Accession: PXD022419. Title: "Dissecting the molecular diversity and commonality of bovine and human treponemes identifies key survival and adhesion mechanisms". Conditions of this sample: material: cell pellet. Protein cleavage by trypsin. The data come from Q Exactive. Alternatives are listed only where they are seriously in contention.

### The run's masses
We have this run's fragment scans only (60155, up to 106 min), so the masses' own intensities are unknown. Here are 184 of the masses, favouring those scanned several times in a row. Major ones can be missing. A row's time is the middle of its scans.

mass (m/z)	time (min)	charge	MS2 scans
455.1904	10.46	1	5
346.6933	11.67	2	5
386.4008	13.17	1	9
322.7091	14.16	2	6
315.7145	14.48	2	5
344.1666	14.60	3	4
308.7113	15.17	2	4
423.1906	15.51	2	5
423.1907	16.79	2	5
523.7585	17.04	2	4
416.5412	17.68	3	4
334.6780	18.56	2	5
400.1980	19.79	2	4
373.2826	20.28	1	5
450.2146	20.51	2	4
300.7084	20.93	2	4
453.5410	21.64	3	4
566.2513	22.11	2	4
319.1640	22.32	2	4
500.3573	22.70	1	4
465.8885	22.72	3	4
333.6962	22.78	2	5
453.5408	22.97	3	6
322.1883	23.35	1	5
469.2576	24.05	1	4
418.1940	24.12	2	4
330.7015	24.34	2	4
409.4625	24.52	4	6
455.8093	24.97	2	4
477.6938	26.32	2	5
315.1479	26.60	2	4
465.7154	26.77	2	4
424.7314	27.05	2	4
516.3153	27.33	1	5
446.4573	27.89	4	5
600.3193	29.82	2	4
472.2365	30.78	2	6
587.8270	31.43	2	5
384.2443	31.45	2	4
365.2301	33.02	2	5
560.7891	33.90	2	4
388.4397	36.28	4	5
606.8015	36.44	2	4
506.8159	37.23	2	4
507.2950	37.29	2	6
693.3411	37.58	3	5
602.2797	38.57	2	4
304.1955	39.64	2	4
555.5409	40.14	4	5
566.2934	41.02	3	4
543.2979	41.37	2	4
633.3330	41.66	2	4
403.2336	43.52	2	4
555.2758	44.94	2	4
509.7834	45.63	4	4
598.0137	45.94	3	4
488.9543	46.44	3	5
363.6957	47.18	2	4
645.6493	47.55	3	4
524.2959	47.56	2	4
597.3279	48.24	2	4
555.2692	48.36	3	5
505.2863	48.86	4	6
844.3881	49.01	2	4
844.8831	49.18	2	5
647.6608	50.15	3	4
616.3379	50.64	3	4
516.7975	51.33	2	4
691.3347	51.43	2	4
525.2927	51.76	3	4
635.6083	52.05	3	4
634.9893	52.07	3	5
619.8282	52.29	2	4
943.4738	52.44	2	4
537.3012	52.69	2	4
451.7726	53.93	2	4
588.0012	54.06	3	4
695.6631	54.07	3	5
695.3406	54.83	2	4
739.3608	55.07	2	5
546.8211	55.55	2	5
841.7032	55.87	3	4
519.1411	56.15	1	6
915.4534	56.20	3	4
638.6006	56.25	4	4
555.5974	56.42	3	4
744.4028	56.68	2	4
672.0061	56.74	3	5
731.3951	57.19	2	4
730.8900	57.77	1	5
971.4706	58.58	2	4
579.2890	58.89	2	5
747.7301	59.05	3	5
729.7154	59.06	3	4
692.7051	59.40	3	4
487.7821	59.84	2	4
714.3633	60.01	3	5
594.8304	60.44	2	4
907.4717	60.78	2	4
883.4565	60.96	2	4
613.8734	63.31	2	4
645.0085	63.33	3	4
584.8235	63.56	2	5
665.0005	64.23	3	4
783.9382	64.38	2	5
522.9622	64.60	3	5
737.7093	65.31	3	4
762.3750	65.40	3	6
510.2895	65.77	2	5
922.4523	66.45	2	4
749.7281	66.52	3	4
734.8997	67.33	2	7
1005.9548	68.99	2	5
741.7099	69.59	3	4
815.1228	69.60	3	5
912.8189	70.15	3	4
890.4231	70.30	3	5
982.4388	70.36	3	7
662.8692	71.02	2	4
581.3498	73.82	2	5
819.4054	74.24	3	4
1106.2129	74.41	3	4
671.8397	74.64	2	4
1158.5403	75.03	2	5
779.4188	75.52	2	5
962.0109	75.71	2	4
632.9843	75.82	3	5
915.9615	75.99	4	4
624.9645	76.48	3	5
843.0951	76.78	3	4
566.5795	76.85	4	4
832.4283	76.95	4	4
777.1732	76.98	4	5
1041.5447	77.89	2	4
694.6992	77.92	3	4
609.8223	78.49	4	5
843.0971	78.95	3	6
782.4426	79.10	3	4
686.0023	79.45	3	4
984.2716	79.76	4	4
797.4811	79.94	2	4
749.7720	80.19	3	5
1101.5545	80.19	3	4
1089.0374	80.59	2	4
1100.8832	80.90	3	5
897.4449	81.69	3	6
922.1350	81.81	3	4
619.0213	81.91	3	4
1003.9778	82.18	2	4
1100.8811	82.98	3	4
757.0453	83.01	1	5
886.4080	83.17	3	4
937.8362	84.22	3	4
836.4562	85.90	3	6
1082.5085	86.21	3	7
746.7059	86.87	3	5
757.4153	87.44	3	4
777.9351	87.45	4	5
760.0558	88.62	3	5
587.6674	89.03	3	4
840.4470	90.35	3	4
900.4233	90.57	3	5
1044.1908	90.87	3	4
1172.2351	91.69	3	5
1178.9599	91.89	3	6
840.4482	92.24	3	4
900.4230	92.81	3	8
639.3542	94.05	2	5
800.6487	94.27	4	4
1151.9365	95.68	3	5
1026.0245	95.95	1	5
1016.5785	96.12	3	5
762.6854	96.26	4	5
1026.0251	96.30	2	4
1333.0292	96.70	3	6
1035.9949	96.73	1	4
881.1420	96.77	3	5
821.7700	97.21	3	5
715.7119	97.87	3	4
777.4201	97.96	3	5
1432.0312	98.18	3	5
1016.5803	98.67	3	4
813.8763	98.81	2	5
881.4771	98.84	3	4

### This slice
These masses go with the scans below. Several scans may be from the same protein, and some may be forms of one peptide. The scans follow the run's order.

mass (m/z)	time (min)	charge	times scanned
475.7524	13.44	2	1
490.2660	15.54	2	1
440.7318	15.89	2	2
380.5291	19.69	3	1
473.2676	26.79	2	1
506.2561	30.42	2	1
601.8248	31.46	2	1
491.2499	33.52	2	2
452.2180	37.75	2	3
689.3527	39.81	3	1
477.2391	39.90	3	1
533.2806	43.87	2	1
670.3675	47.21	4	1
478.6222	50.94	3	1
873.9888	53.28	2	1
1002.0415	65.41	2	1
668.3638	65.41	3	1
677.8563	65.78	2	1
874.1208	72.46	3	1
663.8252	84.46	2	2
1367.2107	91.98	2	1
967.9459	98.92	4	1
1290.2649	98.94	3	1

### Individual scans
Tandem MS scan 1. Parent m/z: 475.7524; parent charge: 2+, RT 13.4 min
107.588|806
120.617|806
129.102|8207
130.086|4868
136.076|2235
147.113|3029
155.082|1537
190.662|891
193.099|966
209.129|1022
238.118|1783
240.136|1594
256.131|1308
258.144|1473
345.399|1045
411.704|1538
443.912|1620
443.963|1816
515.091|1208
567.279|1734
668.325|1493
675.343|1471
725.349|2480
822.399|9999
Interpreted peaks: 822.399 = y8; 129.102 = y1-H2O; 130.086 = y1-NH3; 147.113 = y1; 725.349 = y7; 136.076 = imm Y; 238.118 = int. PGT-H2O; 567.279 = y5; 411.704 = y8²⁺; 155.082 = int. PG; 668.325 = y6; 258.144 = y2-H2O; 675.343 = b7; 256.131 = int. PGT; 209.129 = b2-NH3
Proposed peptides:
1) KPGTAGYEK, 0.99

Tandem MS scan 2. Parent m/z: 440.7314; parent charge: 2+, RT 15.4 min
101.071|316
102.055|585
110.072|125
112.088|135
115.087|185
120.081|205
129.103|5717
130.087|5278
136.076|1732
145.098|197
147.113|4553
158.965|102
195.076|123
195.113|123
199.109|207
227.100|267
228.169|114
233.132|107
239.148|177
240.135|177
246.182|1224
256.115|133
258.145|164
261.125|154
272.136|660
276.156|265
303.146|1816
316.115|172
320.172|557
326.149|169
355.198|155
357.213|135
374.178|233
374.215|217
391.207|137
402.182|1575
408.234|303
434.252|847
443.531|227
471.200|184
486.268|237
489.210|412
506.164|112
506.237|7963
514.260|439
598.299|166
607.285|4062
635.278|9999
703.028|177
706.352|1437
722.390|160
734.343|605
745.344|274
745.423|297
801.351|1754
Interpreted peaks: 635.278 = b5; 506.237 = b4; 129.103 = y1-H2O; 130.087 = y1-NH3; 147.113 = y1; 607.285 = a5; 303.146 = b2-NH3; 136.076 = imm Y; 706.352 = a6; 246.182 = y2; 734.343 = b6; 102.055 = imm E; 320.172 = b2; 489.210 = b4-NH3; 374.178 = b3-NH3; 316.115 = int. ADE; 391.207 = b3; 357.213 = y3-H2O; 112.088 = imm R-NH3; 228.169 = y2-H2O
Proposed peptides:
1) YRADEVK, 0.99

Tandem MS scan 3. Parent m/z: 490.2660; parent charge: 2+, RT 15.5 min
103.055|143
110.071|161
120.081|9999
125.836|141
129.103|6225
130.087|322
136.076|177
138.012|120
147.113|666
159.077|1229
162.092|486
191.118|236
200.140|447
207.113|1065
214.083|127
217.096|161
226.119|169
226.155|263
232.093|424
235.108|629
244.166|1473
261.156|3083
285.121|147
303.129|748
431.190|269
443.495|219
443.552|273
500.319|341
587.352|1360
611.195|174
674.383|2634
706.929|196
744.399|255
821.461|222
Interpreted peaks: 120.081 = imm F; 129.103 = y1-H2O; 674.383 = y7; 244.166 = y2; 587.352 = y6; 159.077 = b2; 207.113 = int. FS-CO; 303.129 = int. SSGA; 147.113 = y1; 235.108 = int. FS; 200.140 = int. AK; 232.093 = int. SSG; 500.319 = y5; 130.087 = y1-NH3; 226.155 = y2-H2O; 821.461 = y8; 217.096 = int. FS-H2O; 214.083 = int. SSG-H2O
Proposed peptides:
1) SAFSSGAKPK, 0.99

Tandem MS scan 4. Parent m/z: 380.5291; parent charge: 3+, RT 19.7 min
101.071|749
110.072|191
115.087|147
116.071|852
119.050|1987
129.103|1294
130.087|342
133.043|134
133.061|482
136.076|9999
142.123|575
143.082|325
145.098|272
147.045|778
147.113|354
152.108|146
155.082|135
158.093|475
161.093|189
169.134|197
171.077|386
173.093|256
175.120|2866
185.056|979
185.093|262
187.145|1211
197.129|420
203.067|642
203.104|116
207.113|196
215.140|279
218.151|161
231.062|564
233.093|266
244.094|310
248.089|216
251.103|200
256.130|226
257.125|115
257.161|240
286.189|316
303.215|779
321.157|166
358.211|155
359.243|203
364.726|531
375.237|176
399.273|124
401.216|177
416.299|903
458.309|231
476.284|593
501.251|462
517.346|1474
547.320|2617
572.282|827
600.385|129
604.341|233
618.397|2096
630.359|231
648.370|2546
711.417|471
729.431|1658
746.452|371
Interpreted peaks: 136.076 = imm Y; 175.120 = y1; 618.397 = y5; 729.431 = y6-NH3; 517.346 = y4; 416.299 = y3; 303.215 = y2; 101.071 = imm Q; 203.067 = int. DD-CO; 231.062 = int. DD; 364.726 = y6-H2O²⁺; 158.093 = y1-NH3; 746.452 = y6; 286.189 = y2-NH3; 244.094 = int. DQ; 185.093 = int. TT-H2O; 251.103 = a2; 600.385 = y5-H2O; 399.273 = y3-NH3; 203.104 = int. TT
Proposed peptides:
1) YDDQTTLKR, 0.99
Another precursor seems to contribute: ITATTVR, 2+, precursor 381.23. Ions: 215.140 = b2; 375.237 = y3; 476.284 = y4; 547.320 = y5; 648.370 = y6

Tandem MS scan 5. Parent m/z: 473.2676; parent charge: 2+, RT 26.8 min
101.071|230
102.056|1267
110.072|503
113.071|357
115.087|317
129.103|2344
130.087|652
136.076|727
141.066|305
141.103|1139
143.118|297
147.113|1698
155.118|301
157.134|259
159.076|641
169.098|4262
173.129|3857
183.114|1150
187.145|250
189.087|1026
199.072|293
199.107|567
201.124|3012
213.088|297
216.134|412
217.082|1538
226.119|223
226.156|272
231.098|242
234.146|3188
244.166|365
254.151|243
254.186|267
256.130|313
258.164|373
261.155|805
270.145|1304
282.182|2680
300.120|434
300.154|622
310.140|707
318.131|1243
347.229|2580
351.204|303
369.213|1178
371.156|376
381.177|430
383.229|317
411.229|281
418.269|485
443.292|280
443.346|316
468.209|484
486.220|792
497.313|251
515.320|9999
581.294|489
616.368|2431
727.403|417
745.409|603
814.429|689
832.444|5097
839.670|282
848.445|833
Interpreted peaks: 515.320 = y5; 832.444 = y8; 169.098 = int. PA; 173.129 = a2; 234.146 = y2; 201.124 = b2; 282.182 = int. PAL; 347.229 = y3; 616.368 = y6; 129.103 = y1-H2O; 147.113 = y1; 217.082 = int. SE; 270.145 = int. TPA; 102.056 = imm E; 318.131 = int. SET; 369.213 = int. PALS; 183.114 = b2-H2O; 141.103 = int. PA-CO; 189.087 = int. SE-CO; 814.429 = y8-H2O; 130.087 = y1-NH3; 745.409 = y7; 199.107 = int. TP; 581.294 = b6-H2O; 418.269 = y4; 300.120 = int. SET-H2O; 727.403 = y7-H2O; 216.134 = y2-H2O; 258.164 = y5²⁺; 383.229 = int. TPAL; 213.088 = int. ET-H2O; 199.072 = int. SE-H2O; 497.313 = y5-H2O; 231.098 = int. ET
Proposed peptides:
1) ISETPALSK, 0.99

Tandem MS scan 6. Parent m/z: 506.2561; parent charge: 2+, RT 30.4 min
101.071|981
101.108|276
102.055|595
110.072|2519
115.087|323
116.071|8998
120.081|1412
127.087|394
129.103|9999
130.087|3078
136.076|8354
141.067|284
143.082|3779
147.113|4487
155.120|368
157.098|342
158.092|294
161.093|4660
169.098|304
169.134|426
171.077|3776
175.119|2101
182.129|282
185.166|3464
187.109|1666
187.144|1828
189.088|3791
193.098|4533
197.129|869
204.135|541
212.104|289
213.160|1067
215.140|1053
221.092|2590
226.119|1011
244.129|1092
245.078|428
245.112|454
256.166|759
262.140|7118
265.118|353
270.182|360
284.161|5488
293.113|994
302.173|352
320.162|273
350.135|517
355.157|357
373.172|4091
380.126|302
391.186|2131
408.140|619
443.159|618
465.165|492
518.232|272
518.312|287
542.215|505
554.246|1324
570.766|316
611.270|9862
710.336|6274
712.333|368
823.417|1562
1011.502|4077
Interpreted peaks: 129.103 = y1-H2O; 611.270 = y5; 136.076 = imm Y; 262.140 = y2; 710.336 = y6; 284.161 = b3-H2O; 161.093 = a2; 193.098 = int. GY-CO; 147.113 = y1; 373.172 = y3-H2O; 1011.502 = prec; 189.088 = b2; 171.077 = b2-H2O; 185.166 = int. LV-CO; 130.087 = y1-NH3; 221.092 = int. GY; 391.186 = y3; 187.144 = int. TL-CO; 823.417 = y7; 554.246 = y4; 244.129 = y2-H2O; 213.160 = int. LV; 215.140 = int. TL; 293.113 = int. YE; 197.129 = int. TL-H2O; 408.140 = int. YED; 102.055 = imm E; 350.135 = int. GYE; 465.165 = int. GYED; 245.112 = y2-NH3; 245.078 = int. ED; 270.182 = int. LVG; 265.118 = int. YE-CO; 302.173 = b3; 157.098 = int. VG; 101.108 = imm K; 320.162 = int. VGY
Proposed peptides:
1) STLVGYEDK, 0.99

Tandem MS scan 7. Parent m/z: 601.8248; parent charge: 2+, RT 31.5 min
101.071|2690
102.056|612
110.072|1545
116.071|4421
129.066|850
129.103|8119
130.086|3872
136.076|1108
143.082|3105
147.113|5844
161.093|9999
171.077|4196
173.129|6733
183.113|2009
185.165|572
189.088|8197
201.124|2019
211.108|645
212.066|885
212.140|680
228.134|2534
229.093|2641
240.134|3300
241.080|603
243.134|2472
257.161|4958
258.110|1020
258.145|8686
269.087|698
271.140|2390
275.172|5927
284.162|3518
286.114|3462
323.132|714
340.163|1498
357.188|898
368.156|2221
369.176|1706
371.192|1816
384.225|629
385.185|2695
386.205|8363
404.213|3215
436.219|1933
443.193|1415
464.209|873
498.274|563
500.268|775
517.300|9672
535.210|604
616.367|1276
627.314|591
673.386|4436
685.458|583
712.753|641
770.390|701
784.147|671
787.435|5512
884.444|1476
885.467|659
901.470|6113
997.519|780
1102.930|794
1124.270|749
Interpreted peaks: 161.093 = a2; 517.300 = y4; 258.145 = y2-NH3; 386.205 = y3-H2O; 189.088 = b2; 129.103 = y1-H2O; 173.129 = int. SL-CO; 901.470 = y8; 275.172 = y2; 147.113 = y1; 787.435 = y7; 257.161 = y2-H2O; 673.386 = y6; 171.077 = b2-H2O; 130.086 = y1-NH3; 284.162 = b3-H2O; 286.114 = int. NNG; 404.213 = y3; 385.185 = int. NNGV; 101.071 = imm Q; 229.093 = int. NN; 228.134 = int. LN; 243.134 = int. LE; 271.140 = int. NGV; 201.124 = int. SL; 183.113 = int. SL-H2O; 371.192 = int. LEQ; 884.444 = y8-NH3; 616.367 = y5; 258.110 = int. EQ; 500.268 = y4-NH3; 384.225 = int. NGVL; 102.056 = imm E
Proposed peptides:
1) TSLNNGVLEQK, 0.99

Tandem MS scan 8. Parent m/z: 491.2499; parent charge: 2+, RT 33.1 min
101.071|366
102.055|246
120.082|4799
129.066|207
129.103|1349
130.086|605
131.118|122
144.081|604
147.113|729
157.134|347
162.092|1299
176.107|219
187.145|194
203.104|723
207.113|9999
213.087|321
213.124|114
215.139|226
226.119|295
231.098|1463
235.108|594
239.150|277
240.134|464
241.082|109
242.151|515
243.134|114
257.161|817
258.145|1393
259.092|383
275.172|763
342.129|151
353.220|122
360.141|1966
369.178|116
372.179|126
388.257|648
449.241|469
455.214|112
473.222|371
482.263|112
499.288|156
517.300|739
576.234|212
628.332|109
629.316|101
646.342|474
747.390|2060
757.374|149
Interpreted peaks: 207.113 = a2; 120.082 = imm F; 747.390 = y6; 360.141 = int. TEE; 231.098 = int. TE; 258.145 = y2-NH3; 129.103 = y1-H2O; 257.161 = y2-H2O; 275.172 = y2; 517.300 = y4; 147.113 = y1; 203.104 = int. TE-CO; 388.257 = y3; 130.086 = y1-NH3; 235.108 = b2; 242.151 = int. LQ; 646.342 = y5; 259.092 = int. EE; 473.222 = int. TEEL; 101.071 = imm Q; 213.087 = int. TE-H2O; 102.055 = imm E; 215.139 = int. EL-CO; 576.234 = b5-H2O; 499.288 = y4-H2O; 342.129 = int. TEE-H2O; 372.179 = int. EEL; 243.134 = int. EL; 628.332 = y5-H2O; 241.082 = int. EE-H2O; 629.316 = y5-NH3
Proposed peptides:
1) SFTEELQK, 0.99

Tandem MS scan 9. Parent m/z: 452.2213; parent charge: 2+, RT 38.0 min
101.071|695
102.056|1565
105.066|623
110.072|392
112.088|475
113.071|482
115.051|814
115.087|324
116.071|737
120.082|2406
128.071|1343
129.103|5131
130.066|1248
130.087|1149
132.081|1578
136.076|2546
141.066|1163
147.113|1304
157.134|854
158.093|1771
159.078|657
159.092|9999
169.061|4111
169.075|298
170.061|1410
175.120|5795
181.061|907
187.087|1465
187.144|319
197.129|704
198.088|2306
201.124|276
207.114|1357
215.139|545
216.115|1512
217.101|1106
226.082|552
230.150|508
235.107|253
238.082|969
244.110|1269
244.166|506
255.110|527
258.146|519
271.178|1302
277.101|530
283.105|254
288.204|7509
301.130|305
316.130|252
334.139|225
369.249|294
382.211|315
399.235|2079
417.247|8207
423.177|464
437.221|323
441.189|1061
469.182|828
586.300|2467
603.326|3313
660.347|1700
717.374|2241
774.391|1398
Interpreted peaks: 159.092 = imm W; 417.247 = y3; 288.204 = y2; 175.120 = y1; 169.061 = b2-H2O; 603.326 = y4; 586.300 = y4-NH3; 717.374 = y6; 399.235 = y3-H2O; 158.093 = y1-NH3; 660.347 = y5; 102.056 = a1; 216.115 = int. GW-CO; 774.391 = y7; 271.178 = y2-NH3; 244.110 = int. GW; 469.182 = b5-H2O; 115.051 = int. GG; 159.078 = a2; 226.082 = b3-H2O; 112.088 = imm R-NH3; 301.130 = int. GGW; 283.105 = b4-H2O; 316.130 = int. WE
Proposed peptides:
1) EGGGWELR, 0.99

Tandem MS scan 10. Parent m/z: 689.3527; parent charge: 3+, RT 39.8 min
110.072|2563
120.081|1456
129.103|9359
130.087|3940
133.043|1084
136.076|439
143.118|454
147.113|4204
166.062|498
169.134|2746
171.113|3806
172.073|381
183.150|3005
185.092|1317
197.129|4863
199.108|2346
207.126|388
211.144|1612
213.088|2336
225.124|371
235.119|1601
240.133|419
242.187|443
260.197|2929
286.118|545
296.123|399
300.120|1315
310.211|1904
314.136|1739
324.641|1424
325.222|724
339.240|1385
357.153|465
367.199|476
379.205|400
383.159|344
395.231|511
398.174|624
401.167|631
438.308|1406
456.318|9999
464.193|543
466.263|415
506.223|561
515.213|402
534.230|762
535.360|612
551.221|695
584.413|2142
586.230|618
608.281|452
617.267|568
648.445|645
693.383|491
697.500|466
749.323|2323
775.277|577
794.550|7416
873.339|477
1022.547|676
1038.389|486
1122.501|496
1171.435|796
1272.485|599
Interpreted peaks: 456.318 = y4; 129.103 = y1-H2O; 794.550 = y7; 197.129 = int. PV; 147.113 = y1; 130.087 = y1-NH3; 171.113 = a2; 183.150 = int. PI-CO; 260.197 = y2; 169.134 = int. PV-CO; 110.072 = imm H; 199.108 = b2; 213.088 = int. PD; 749.323 = b7; 584.413 = y5; 310.211 = int. PVI; 314.136 = b3; 211.144 = int. PI; 235.119 = int. PH; 120.081 = imm F; 438.308 = y4-H2O; 339.240 = int. PIK; 185.092 = int. SP; 300.120 = int. PDS; 133.043 = imm C(cam); 534.230 = int. PDSPH; 325.222 = int. KPV; 648.445 = int. PIKPVI; 401.167 = b4; 535.360 = int. PIKPV; 617.267 = b6-H2O; 697.500 = y6; 242.187 = y2-H2O; 296.123 = b3-H2O; 207.126 = int. PH-CO; 383.159 = b4-H2O
Proposed peptides:
1) TPDSPHNFC(cam)TDPIKPVIK, 0.99
Another precursor seems to contribute: GNNADITVQVGYK, 2+, precursor 689.85. Ions: 172.073 = b2; 286.118 = b3; 357.153 = b4; 367.199 = y3; 1022.547 = y9

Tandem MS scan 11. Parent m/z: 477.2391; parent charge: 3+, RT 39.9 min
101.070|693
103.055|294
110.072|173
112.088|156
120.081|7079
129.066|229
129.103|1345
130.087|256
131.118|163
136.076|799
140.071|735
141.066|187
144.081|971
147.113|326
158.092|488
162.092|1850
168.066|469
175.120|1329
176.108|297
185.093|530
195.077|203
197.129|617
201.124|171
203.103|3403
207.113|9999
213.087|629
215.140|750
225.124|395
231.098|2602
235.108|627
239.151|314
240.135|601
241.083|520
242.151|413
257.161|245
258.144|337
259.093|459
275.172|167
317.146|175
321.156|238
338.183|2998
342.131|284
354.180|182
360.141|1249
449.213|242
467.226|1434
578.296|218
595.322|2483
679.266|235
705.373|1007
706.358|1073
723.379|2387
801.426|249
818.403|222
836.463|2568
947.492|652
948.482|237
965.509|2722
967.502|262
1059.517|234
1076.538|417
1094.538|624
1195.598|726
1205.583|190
Against scan 8, the neutral mass is about 448.21 Da heavier. Shared peaks include scan 8's b2. Shifted by that mass: that scan's y1 to 595.322 (y4 here), y2 to 723.379 (y5 here), y3 to 836.463 (y6 here), y4 to 965.509 (y7 here), y6 to 1195.598 (y9 here).
Interpreted peaks: 207.113 = a2; 120.081 = imm F; 203.103 = int. TE-CO; 338.183 = y2; 965.509 = y7; 231.098 = int. TE; 836.463 = y6; 595.322 = y4; 723.379 = y5; 467.226 = y3; 175.120 = y1; 360.141 = int. TEE; 706.358 = y5-NH3; 705.373 = y5-H2O; 136.076 = imm Y; 1195.598 = y9; 101.070 = imm Q; 947.492 = y7-H2O; 213.087 = int. TE-H2O; 235.108 = b2; 240.135 = int. KE-H2O; 241.083 = int. EE-H2O; 158.092 = y1-NH3; 259.093 = int. EE; 1076.538 = y8-H2O; 242.151 = int. LQ; 258.144 = int. KE; 342.131 = int. TEE-H2O; 257.161 = int. QK; 449.213 = y3-H2O; 321.156 = y2-NH3; 948.482 = y7-NH3; 578.296 = y4-NH3; 112.088 = imm R-NH3
Proposed peptides:
1) SFTEELQKEYR, 0.99

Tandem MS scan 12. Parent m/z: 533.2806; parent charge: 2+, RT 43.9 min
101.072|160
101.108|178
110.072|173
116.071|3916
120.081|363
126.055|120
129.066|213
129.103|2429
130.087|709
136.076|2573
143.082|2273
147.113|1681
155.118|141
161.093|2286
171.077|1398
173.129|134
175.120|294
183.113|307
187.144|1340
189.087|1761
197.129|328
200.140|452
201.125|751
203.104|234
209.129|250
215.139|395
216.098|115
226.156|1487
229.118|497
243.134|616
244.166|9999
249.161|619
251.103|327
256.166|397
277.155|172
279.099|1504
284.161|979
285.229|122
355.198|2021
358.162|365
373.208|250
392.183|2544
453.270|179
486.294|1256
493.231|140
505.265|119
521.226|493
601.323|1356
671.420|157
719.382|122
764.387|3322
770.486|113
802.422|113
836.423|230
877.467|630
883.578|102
Interpreted peaks: 244.166 = y2; 764.387 = y6; 136.076 = imm Y; 392.183 = int. IYD; 129.103 = y1-H2O; 161.093 = a2; 355.198 = y3-H2O; 189.087 = b2; 147.113 = y1; 279.099 = int. YD; 226.156 = y2-H2O; 171.077 = b2-H2O; 601.323 = y5; 187.144 = int. TI-CO; 486.294 = y4; 284.161 = b3-H2O; 201.125 = int. DL-CO; 130.087 = y1-NH3; 877.467 = y7; 249.161 = int. IY-CO; 243.134 = int. LE; 229.118 = int. DL; 521.226 = int. YDLE; 215.139 = int. TI; 358.162 = int. DLE; 197.129 = int. TI-H2O; 251.103 = int. YD-CO; 373.208 = y3; 101.108 = imm K; 277.155 = int. IY; 493.231 = int. TIYD; 505.265 = int. IYDL
Proposed peptides:
1) STIYDLEPK, 0.99

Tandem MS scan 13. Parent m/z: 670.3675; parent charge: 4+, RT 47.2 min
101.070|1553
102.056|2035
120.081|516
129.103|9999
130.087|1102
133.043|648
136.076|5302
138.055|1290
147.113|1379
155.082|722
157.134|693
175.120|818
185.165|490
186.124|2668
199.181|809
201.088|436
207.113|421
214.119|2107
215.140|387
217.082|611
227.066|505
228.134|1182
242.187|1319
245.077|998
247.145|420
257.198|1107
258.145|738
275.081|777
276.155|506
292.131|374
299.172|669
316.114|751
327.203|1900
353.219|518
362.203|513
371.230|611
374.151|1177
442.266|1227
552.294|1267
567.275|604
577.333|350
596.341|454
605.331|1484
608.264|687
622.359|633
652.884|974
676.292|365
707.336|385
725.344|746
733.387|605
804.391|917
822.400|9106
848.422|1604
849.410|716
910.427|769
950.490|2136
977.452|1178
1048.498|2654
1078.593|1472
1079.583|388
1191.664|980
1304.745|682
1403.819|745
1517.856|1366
Relative to scan 1, the neutral mass is about 1727.95 Da heavier. Shared peaks include scan 1's y1, y5, y7 and y8.
Interpreted peaks: 129.103 = y1-H2O; 822.400 = y8; 136.076 = imm Y; 186.124 = int. NV-CO; 1048.498 = b9; 950.490 = y9; 214.119 = int. NV; 102.056 = imm E; 327.203 = int. LNV; 848.422 = b7; 101.070 = imm Q; 605.331 = b5; 1078.593 = y10; 147.113 = y1; 1517.856 = y14; 242.187 = b2; 442.266 = b4; 228.134 = int. LN; 977.452 = b8; 257.198 = int. KK; 130.087 = y1-NH3; 245.077 = int. DE; 1191.664 = y11; 652.884 = y12²⁺; 804.391 = y8-H2O; 316.114 = int. DEA; 725.344 = y7; 1403.819 = y13; 258.145 = y2-H2O; 155.082 = int. PG; 1304.745 = y12; 299.172 = int. ALN; 217.082 = int. DE-CO; 371.230 = b3; 733.387 = b6; 567.275 = y5; 353.219 = b3-H2O; 276.155 = y2; 227.066 = int. DE-H2O; 596.341 = y11²⁺; 201.088 = int. EA; 707.336 = y7-H2O; 292.131 = int. YQ; 577.333 = a5
Proposed peptides:
1) KLEAYQDEALNVIIKKPGTAGYEK, 0.99

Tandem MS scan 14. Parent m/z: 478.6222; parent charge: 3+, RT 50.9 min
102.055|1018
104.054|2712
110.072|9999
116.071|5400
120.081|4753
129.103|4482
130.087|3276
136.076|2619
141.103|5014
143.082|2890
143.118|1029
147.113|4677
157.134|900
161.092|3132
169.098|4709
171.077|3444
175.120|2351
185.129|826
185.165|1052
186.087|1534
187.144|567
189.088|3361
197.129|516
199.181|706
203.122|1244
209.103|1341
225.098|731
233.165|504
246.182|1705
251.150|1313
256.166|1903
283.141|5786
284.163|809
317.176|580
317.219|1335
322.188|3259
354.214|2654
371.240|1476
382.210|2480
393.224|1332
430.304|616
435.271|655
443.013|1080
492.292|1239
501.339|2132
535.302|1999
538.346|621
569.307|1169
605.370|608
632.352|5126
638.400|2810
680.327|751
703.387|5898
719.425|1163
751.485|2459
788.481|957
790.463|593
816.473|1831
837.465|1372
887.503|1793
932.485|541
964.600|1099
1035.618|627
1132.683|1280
Interpreted peaks: 110.072 = imm H; 283.141 = int. PAN; 632.352 = int. PANVLH; 147.113 = y1; 129.103 = y1-H2O; 171.077 = b2-H2O; 189.088 = b2; 130.087 = y1-NH3; 322.188 = int. LHA; 161.092 = a2; 638.400 = y6; 382.210 = int. PANV; 751.485 = y7; 501.339 = y5; 256.166 = int. AIA; 246.182 = y2; 317.219 = y3; 393.224 = int. HAIA; 1132.683 = y11; 964.600 = y9; 284.163 = b3-H2O; 435.271 = int. LHAI; 430.304 = y4
Proposed peptides:
1) STIPANVLHAIAVK, 0.99

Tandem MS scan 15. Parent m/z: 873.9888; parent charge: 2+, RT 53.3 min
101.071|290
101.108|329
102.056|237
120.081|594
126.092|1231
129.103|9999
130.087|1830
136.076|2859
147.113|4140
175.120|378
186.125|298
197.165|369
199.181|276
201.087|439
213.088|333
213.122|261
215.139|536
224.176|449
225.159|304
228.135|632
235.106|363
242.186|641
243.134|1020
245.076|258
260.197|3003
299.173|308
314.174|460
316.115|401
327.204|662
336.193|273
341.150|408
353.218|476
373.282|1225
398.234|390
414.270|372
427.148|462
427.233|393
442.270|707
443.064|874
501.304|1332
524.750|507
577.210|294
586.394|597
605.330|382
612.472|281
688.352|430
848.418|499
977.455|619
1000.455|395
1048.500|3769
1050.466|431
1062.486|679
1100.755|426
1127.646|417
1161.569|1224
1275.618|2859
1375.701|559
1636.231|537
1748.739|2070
Compared with scan 13, the neutral mass is about 931.48 Da lighter. Recurring here: that scan's b2, b4, b5, b7, b8, b9 and y1.
Interpreted peaks: 129.103 = y1-H2O; 147.113 = y1; 1048.500 = b9; 260.197 = y2; 136.076 = imm Y; 1275.618 = b11; 130.087 = y1-NH3; 373.282 = y3; 1161.569 = b10; 243.134 = int. LE; 442.270 = b4; 327.204 = int. LNV; 242.186 = b2; 228.135 = int. LN; 977.455 = b8; 586.394 = y5; 215.139 = int. LE-CO; 524.750 = b9²⁺; 848.418 = b7; 353.218 = b3-H2O; 314.174 = int. LEA; 224.176 = b2-H2O; 201.087 = int. EA; 316.115 = int. DEA; 605.330 = b5; 414.270 = a4; 235.106 = int. AY; 101.108 = a1; 299.173 = int. ALN; 225.159 = b2-NH3; 101.071 = imm Q; 245.076 = int. DE; 102.056 = imm E
Proposed peptides:
1) KLEAYQDEALNVIIK, 0.99

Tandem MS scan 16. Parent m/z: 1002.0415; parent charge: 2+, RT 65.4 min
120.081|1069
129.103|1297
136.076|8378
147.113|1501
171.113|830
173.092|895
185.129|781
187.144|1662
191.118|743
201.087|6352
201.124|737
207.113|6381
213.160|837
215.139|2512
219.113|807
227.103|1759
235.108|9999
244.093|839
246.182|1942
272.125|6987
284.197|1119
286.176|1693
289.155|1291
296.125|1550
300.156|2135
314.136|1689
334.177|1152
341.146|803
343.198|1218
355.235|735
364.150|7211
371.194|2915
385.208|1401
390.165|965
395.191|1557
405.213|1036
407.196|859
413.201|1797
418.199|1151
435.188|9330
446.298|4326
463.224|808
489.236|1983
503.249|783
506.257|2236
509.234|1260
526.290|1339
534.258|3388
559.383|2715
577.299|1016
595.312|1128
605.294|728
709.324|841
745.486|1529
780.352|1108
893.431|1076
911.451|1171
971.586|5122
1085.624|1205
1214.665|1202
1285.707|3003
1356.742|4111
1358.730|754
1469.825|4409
Interpreted peaks: 235.108 = b2; 435.188 = b4; 136.076 = imm Y; 364.150 = b3; 272.125 = int. AEA; 207.113 = a2; 201.087 = int. AE; 971.586 = y9; 1469.825 = y14; 446.298 = y4; 1356.742 = y13; 534.258 = b5; 1285.707 = y12; 371.194 = int. AEAV; 559.383 = y5; 300.156 = int. EAV; 246.182 = y2; 413.201 = int. PESV; 227.103 = int. PE; 314.136 = int. PES; 296.125 = int. PES-H2O; 745.486 = y7; 147.113 = y1; 385.208 = int. IAAE; 526.290 = int. PESVI; 129.103 = y1-H2O; 1085.624 = y10; 1214.665 = y11; 284.197 = int. AVI; 173.092 = int. AE-CO; 407.196 = a4; 244.093 = int. EN; 213.160 = int. VI; 171.113 = int. AV; 341.146 = int. ENP; 185.129 = int. IA; 201.124 = int. IS; 355.235 = int. AVIA
Proposed peptides:
1) YAEAVIAAENPESVISIVK, 0.99

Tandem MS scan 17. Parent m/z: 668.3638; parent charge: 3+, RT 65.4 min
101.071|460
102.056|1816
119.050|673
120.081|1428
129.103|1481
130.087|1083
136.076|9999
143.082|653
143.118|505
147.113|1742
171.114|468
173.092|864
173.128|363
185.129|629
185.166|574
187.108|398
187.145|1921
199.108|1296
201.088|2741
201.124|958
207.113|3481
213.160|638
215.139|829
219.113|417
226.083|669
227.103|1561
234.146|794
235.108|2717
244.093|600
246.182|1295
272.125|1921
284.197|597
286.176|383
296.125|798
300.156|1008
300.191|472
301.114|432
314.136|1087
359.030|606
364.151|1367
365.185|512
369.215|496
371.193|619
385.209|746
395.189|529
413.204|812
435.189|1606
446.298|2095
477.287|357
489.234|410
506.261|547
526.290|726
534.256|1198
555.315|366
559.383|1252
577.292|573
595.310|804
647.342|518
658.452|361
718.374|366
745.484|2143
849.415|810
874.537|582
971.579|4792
Same neutral mass as scan 16, in a different charge state and at about the same time. The peaks in common include scan 16's b4, b5, y1, y2, y4, y5, y7 and y9.
Interpreted peaks: 136.076 = imm Y; 971.579 = y9; 207.113 = a2; 201.088 = int. AE; 235.108 = b2; 745.484 = y7; 446.298 = y4; 272.125 = int. AEA; 102.056 = imm E; 147.113 = y1; 435.189 = b4; 227.103 = int. PE; 129.103 = y1-H2O; 364.151 = b3; 199.108 = int. PE-CO; 246.182 = y2; 559.383 = y5; 534.256 = b5; 314.136 = int. PES; 130.087 = y1-NH3; 300.156 = int. EAV; 201.124 = int. IS; 173.092 = int. AE-CO; 215.139 = y4-NH3²⁺; 413.204 = int. PESV; 296.125 = int. PES-H2O; 385.209 = int. IAAE; 526.290 = int. PESVI; 226.083 = int. EN-H2O; 143.082 = int. AA; 213.160 = int. VI; 185.129 = int. IA; 371.193 = int. AEAV; 244.093 = int. EN; 284.197 = int. AVI; 185.166 = int. VI-CO; 506.261 = a5; 647.342 = b6; 143.118 = int. AV-CO; 300.191 = int. SVI; 171.114 = int. AV; 187.108 = int. SV; 718.374 = b7; 173.128 = int. IS-CO; 658.452 = y6; 477.287 = y9-H2O²⁺
Proposed peptides:
1) YAEAVIAAENPESVISIVK, 0.99

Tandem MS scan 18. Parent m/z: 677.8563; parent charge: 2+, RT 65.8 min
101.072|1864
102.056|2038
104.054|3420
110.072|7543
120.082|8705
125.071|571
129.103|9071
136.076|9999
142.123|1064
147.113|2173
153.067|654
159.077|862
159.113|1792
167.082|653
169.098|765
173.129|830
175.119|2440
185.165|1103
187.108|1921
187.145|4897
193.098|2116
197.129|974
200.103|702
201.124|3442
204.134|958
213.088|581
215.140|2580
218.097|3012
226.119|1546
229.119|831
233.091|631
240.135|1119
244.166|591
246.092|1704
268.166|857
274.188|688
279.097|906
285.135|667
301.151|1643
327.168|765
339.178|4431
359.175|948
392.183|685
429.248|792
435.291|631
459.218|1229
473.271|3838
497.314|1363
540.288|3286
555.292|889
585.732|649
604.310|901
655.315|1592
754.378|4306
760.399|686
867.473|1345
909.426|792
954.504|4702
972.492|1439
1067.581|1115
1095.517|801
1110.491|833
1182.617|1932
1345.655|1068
Interpreted peaks: none made
Proposed peptides: none found
A peptide near this m/z would explain some peaks: ITASKEDYLETIYDLSLVDEHVR, 4+, precursor 678.10. Ions: 175.119 = y1; 215.140 = b2; 274.188 = y2; 540.288 = y4; 655.315 = y5; 867.473 = y7; 954.504 = y8; 1067.581 = y9; 1182.617 = y10

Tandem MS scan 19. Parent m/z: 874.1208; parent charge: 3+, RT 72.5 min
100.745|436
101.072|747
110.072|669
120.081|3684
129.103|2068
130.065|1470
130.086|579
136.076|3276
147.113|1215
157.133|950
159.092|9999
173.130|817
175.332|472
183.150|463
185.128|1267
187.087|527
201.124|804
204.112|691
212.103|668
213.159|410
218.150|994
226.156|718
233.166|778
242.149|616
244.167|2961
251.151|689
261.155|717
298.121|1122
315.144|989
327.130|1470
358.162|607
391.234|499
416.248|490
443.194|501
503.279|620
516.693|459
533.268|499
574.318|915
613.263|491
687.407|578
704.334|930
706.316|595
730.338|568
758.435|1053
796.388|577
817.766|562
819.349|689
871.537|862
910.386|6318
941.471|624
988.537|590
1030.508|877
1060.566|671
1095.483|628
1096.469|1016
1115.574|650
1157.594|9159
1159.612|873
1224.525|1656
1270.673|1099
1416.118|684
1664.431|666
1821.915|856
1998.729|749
Interpreted peaks: 136.076 = imm Y; 244.167 = y2; 129.103 = y1-H2O; 147.113 = y1; 758.435 = y8; 574.318 = y6; 871.537 = y9; 226.156 = y2-H2O; 1115.574 = y11; 503.279 = y5; 130.086 = y1-NH3; 687.407 = y7; 416.248 = y4
Proposed peptides:
1) SAPNDIKDTISYSIEDLALASTAPK, 0.90
Another precursor seems to contribute: LHQTDEGEWQLLFEDGSGAIIPLKDGNWEAK, 4+, precursor 874.93. Ions: 218.150 = y2; 251.151 = b2; 533.268 = y4; 704.334 = y6; 910.386 = b8; 1096.469 = b9; 1157.594 = y10; 1224.525 = b10; 1270.673 = y11

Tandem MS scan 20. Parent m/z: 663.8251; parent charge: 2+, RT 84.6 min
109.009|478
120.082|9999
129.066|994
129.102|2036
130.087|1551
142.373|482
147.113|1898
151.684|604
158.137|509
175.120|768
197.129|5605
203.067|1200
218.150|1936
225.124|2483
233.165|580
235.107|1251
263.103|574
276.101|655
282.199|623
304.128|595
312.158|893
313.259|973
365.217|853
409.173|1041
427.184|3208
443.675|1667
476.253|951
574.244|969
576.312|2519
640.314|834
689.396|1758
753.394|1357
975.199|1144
Interpreted peaks: 120.082 = imm F; 197.129 = a2; 427.184 = b4; 576.312 = y5-CH4SO; 225.124 = b2; 129.102 = y1-H2O; 218.150 = y2; 147.113 = y1; 689.396 = y6-CH4SO; 130.087 = y1-NH3; 753.394 = y6; 235.107 = int. DF-CO; 203.067 = int. SD; 409.173 = b4-H2O; 574.244 = b5; 476.253 = y4-NH3; 312.158 = b3; 365.217 = y3; 640.314 = y5; 276.101 = int. M(ox)Q; 263.103 = int. DF
Proposed peptides:
1) (pyro)-QISDFLM(ox)QFAK, 0.99

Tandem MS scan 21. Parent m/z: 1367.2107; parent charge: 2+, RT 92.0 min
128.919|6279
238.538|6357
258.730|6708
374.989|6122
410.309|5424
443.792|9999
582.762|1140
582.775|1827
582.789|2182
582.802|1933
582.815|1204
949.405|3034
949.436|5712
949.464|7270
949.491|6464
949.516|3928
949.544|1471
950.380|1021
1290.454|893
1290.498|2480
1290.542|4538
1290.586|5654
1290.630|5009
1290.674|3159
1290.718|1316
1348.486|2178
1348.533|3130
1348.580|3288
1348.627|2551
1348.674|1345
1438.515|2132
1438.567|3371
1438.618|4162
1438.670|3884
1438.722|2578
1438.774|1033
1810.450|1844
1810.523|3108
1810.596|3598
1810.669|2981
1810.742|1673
Interpreted peaks: none made
Proposed peptides: unassigned

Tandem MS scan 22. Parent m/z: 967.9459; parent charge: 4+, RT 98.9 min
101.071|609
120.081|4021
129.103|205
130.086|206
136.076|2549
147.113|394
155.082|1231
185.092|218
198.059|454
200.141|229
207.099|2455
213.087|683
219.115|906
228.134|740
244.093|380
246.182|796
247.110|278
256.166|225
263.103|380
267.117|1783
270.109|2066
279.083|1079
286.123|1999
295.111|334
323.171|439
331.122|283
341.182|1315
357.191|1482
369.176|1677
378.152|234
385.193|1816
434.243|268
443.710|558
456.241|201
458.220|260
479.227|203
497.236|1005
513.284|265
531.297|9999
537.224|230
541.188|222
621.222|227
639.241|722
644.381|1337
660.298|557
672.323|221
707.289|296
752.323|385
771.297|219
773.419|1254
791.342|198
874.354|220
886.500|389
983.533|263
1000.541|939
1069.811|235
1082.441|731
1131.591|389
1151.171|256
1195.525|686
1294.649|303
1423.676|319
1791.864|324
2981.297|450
Interpreted peaks: 531.297 = y5; 120.081 = imm F; 136.076 = imm Y; 270.109 = int. PDG; 286.123 = int. PGM; 267.117 = a2; 369.176 = int. VPDG; 644.381 = y6; 773.419 = y7; 155.082 = int. PG; 279.083 = int. MM(ox); 497.236 = int. PDGVQ; 1000.541 = y9; 219.115 = int. M(ox)V-CO; 246.182 = y2; 228.134 = int. NL; 1082.441 = b9; 639.241 = b5; 1195.525 = b10; 213.087 = int. PD; 101.071 = imm Q; 660.298 = int. PDGVQY; 147.113 = y1; 886.500 = y8; 1131.591 = y10; 752.323 = b6; 244.093 = int. NE; 263.103 = int. DF; 295.111 = b2; 1294.649 = y11; 331.122 = int. SEN; 247.110 = int. M(ox)V; 434.243 = y4; 983.533 = y9-NH3; 458.220 = int. TNEL; 378.152 = b3-H2O; 200.141 = int. NL-CO; 621.222 = b5-H2O; 185.092 = int. PD-CO; 130.086 = y1-NH3; 129.103 = y1-H2O; 456.241 = int. NLID
Proposed peptides:
1) MYTNELSENLIDFMMM(ox)VPDGVQYMNLEIPGMVK, 0.35
2) MYTNELSENLIDFMM(ox)MVPDGVQYMNLEIPGMVK, 0.25
3) MYTNELSENLIDFM(ox)MMVPDGVQYMNLEIPGMVK, 0.25

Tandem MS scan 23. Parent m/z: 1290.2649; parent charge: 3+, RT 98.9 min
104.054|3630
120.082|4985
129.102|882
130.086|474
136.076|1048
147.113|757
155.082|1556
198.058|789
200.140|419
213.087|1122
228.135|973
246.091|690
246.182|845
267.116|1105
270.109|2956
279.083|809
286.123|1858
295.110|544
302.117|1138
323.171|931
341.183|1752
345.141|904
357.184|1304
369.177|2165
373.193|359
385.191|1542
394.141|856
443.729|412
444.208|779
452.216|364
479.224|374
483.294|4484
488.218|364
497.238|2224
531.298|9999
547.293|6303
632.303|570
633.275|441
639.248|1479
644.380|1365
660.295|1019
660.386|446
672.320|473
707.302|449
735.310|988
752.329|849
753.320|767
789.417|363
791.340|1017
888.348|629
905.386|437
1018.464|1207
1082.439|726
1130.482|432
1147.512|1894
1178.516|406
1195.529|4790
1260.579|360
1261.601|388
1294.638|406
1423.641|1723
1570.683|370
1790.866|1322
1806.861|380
Interpreted peaks: 531.298 = y5; 120.082 = imm F; 1195.529 = b10; 104.054 = imm M; 270.109 = int. PDG; 497.238 = int. PDGVQ; 369.177 = int. VPDG; 286.123 = int. PGM; 1423.641 = b12; 155.082 = int. PG; 385.191 = int. PGMV; 639.248 = b5; 644.380 = y6; 1790.866 = y16; 213.087 = int. PD; 267.116 = a2; 136.076 = imm Y; 660.295 = int. PDGVQY; 735.310 = b6-NH3; 228.135 = int. NL; 345.141 = int. TNE; 129.102 = y1-H2O; 394.141 = int. DFM; 752.329 = b6; 246.182 = y2; 279.083 = int. MM(ox); 444.208 = int. NELS; 147.113 = y1; 1082.439 = b9; 246.091 = int. MN; 295.110 = b2; 130.086 = y1-NH3; 200.140 = int. NL-CO; 1178.516 = b10-NH3; 1294.638 = y11; 1570.683 = b13; 488.218 = int. MNLE
Proposed peptides:
1) MYTNELSENLIDFMMM(ox)VPDGVQYMNLEIPGMVK, 0.35
2) MYTNELSENLIDFMM(ox)MVPDGVQYMNLEIPGMVK, 0.30
3) MYTNELSENLIDFM(ox)MMVPDGVQYMNLEIPGMVK, 0.20

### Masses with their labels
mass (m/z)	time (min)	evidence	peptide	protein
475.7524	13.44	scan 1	KPGTAGYEK	pepD
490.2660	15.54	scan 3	SAFSSGAKPK	Peptidase S24 (A0AAE6IWX2)
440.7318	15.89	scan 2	YRADEVK	Peptidase S24 (A0AAE6IWX2)
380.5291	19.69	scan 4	YDDQTTLKR	Peptidase S24 (A0AAE6IWX2)
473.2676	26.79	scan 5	ISETPALSK	pepD
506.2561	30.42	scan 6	STLVGYEDK	Peptidase S24 (A0AAE6IWX2)
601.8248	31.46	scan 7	TSLNNGVLEQK	pepD
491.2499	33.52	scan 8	SFTEELQK	pepD
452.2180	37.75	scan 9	EGGGWELR	Peptidase S24 (A0AAE6IWX2)
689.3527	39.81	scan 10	TPDSPHNFC(cam)TDPIKPVIK	pepD
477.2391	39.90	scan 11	SFTEELQKEYR	pepD
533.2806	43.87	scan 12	STIYDLEPK	pepD
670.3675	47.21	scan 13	KLEAYQDEALNVIIKKPGTAGYEK	pepD
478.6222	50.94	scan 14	STIPANVLHAIAVK	Peptidase S24 (A0AAE6IWX2)
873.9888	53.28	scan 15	KLEAYQDEALNVIIK	pepD
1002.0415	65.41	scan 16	YAEAVIAAENPESVISIVK	pepD
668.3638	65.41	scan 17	YAEAVIAAENPESVISIVK	pepD
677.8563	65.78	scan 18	unknown	-
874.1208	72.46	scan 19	SAPNDIKDTISYSIEDLALASTAPK	Peptidase S24 (A0AAE6IWX2)
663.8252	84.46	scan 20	(pyro)-QISDFLM(ox)QFAK	pepD
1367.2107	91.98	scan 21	unknown	-
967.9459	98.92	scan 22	MYTNELSENLIDFMMM(ox)VPDGVQYMNLEIPGMVK (site uncertain)	pepD
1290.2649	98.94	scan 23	MYTNELSENLIDFMMM(ox)VPDGVQYMNLEIPGMVK (site uncertain)	pepD

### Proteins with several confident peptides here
- Scans 1, 5, 7, 8, 10, 11, 12, 13, 15, 16, 17, 20, 22 and 23: 12 peptides of Cytosol non-specific dipeptidase (pepD, A0A0B7GWJ3, Treponema phagedenis). These scans cover residues 2-10, 31-41, 44-67, 84-101, 259-288 and 298-350 of its 479 residues.
- Scans 2, 3, 4, 6, 9, 14 and 19: 7 peptides of Peptidase S24 (FUT82_12545, A0AAE6IWX2, Treponema phagedenis). These scans cover residues 34-56, 96-120, 151-160, 167-173, 266-274 and 279-286 of its 321 residues.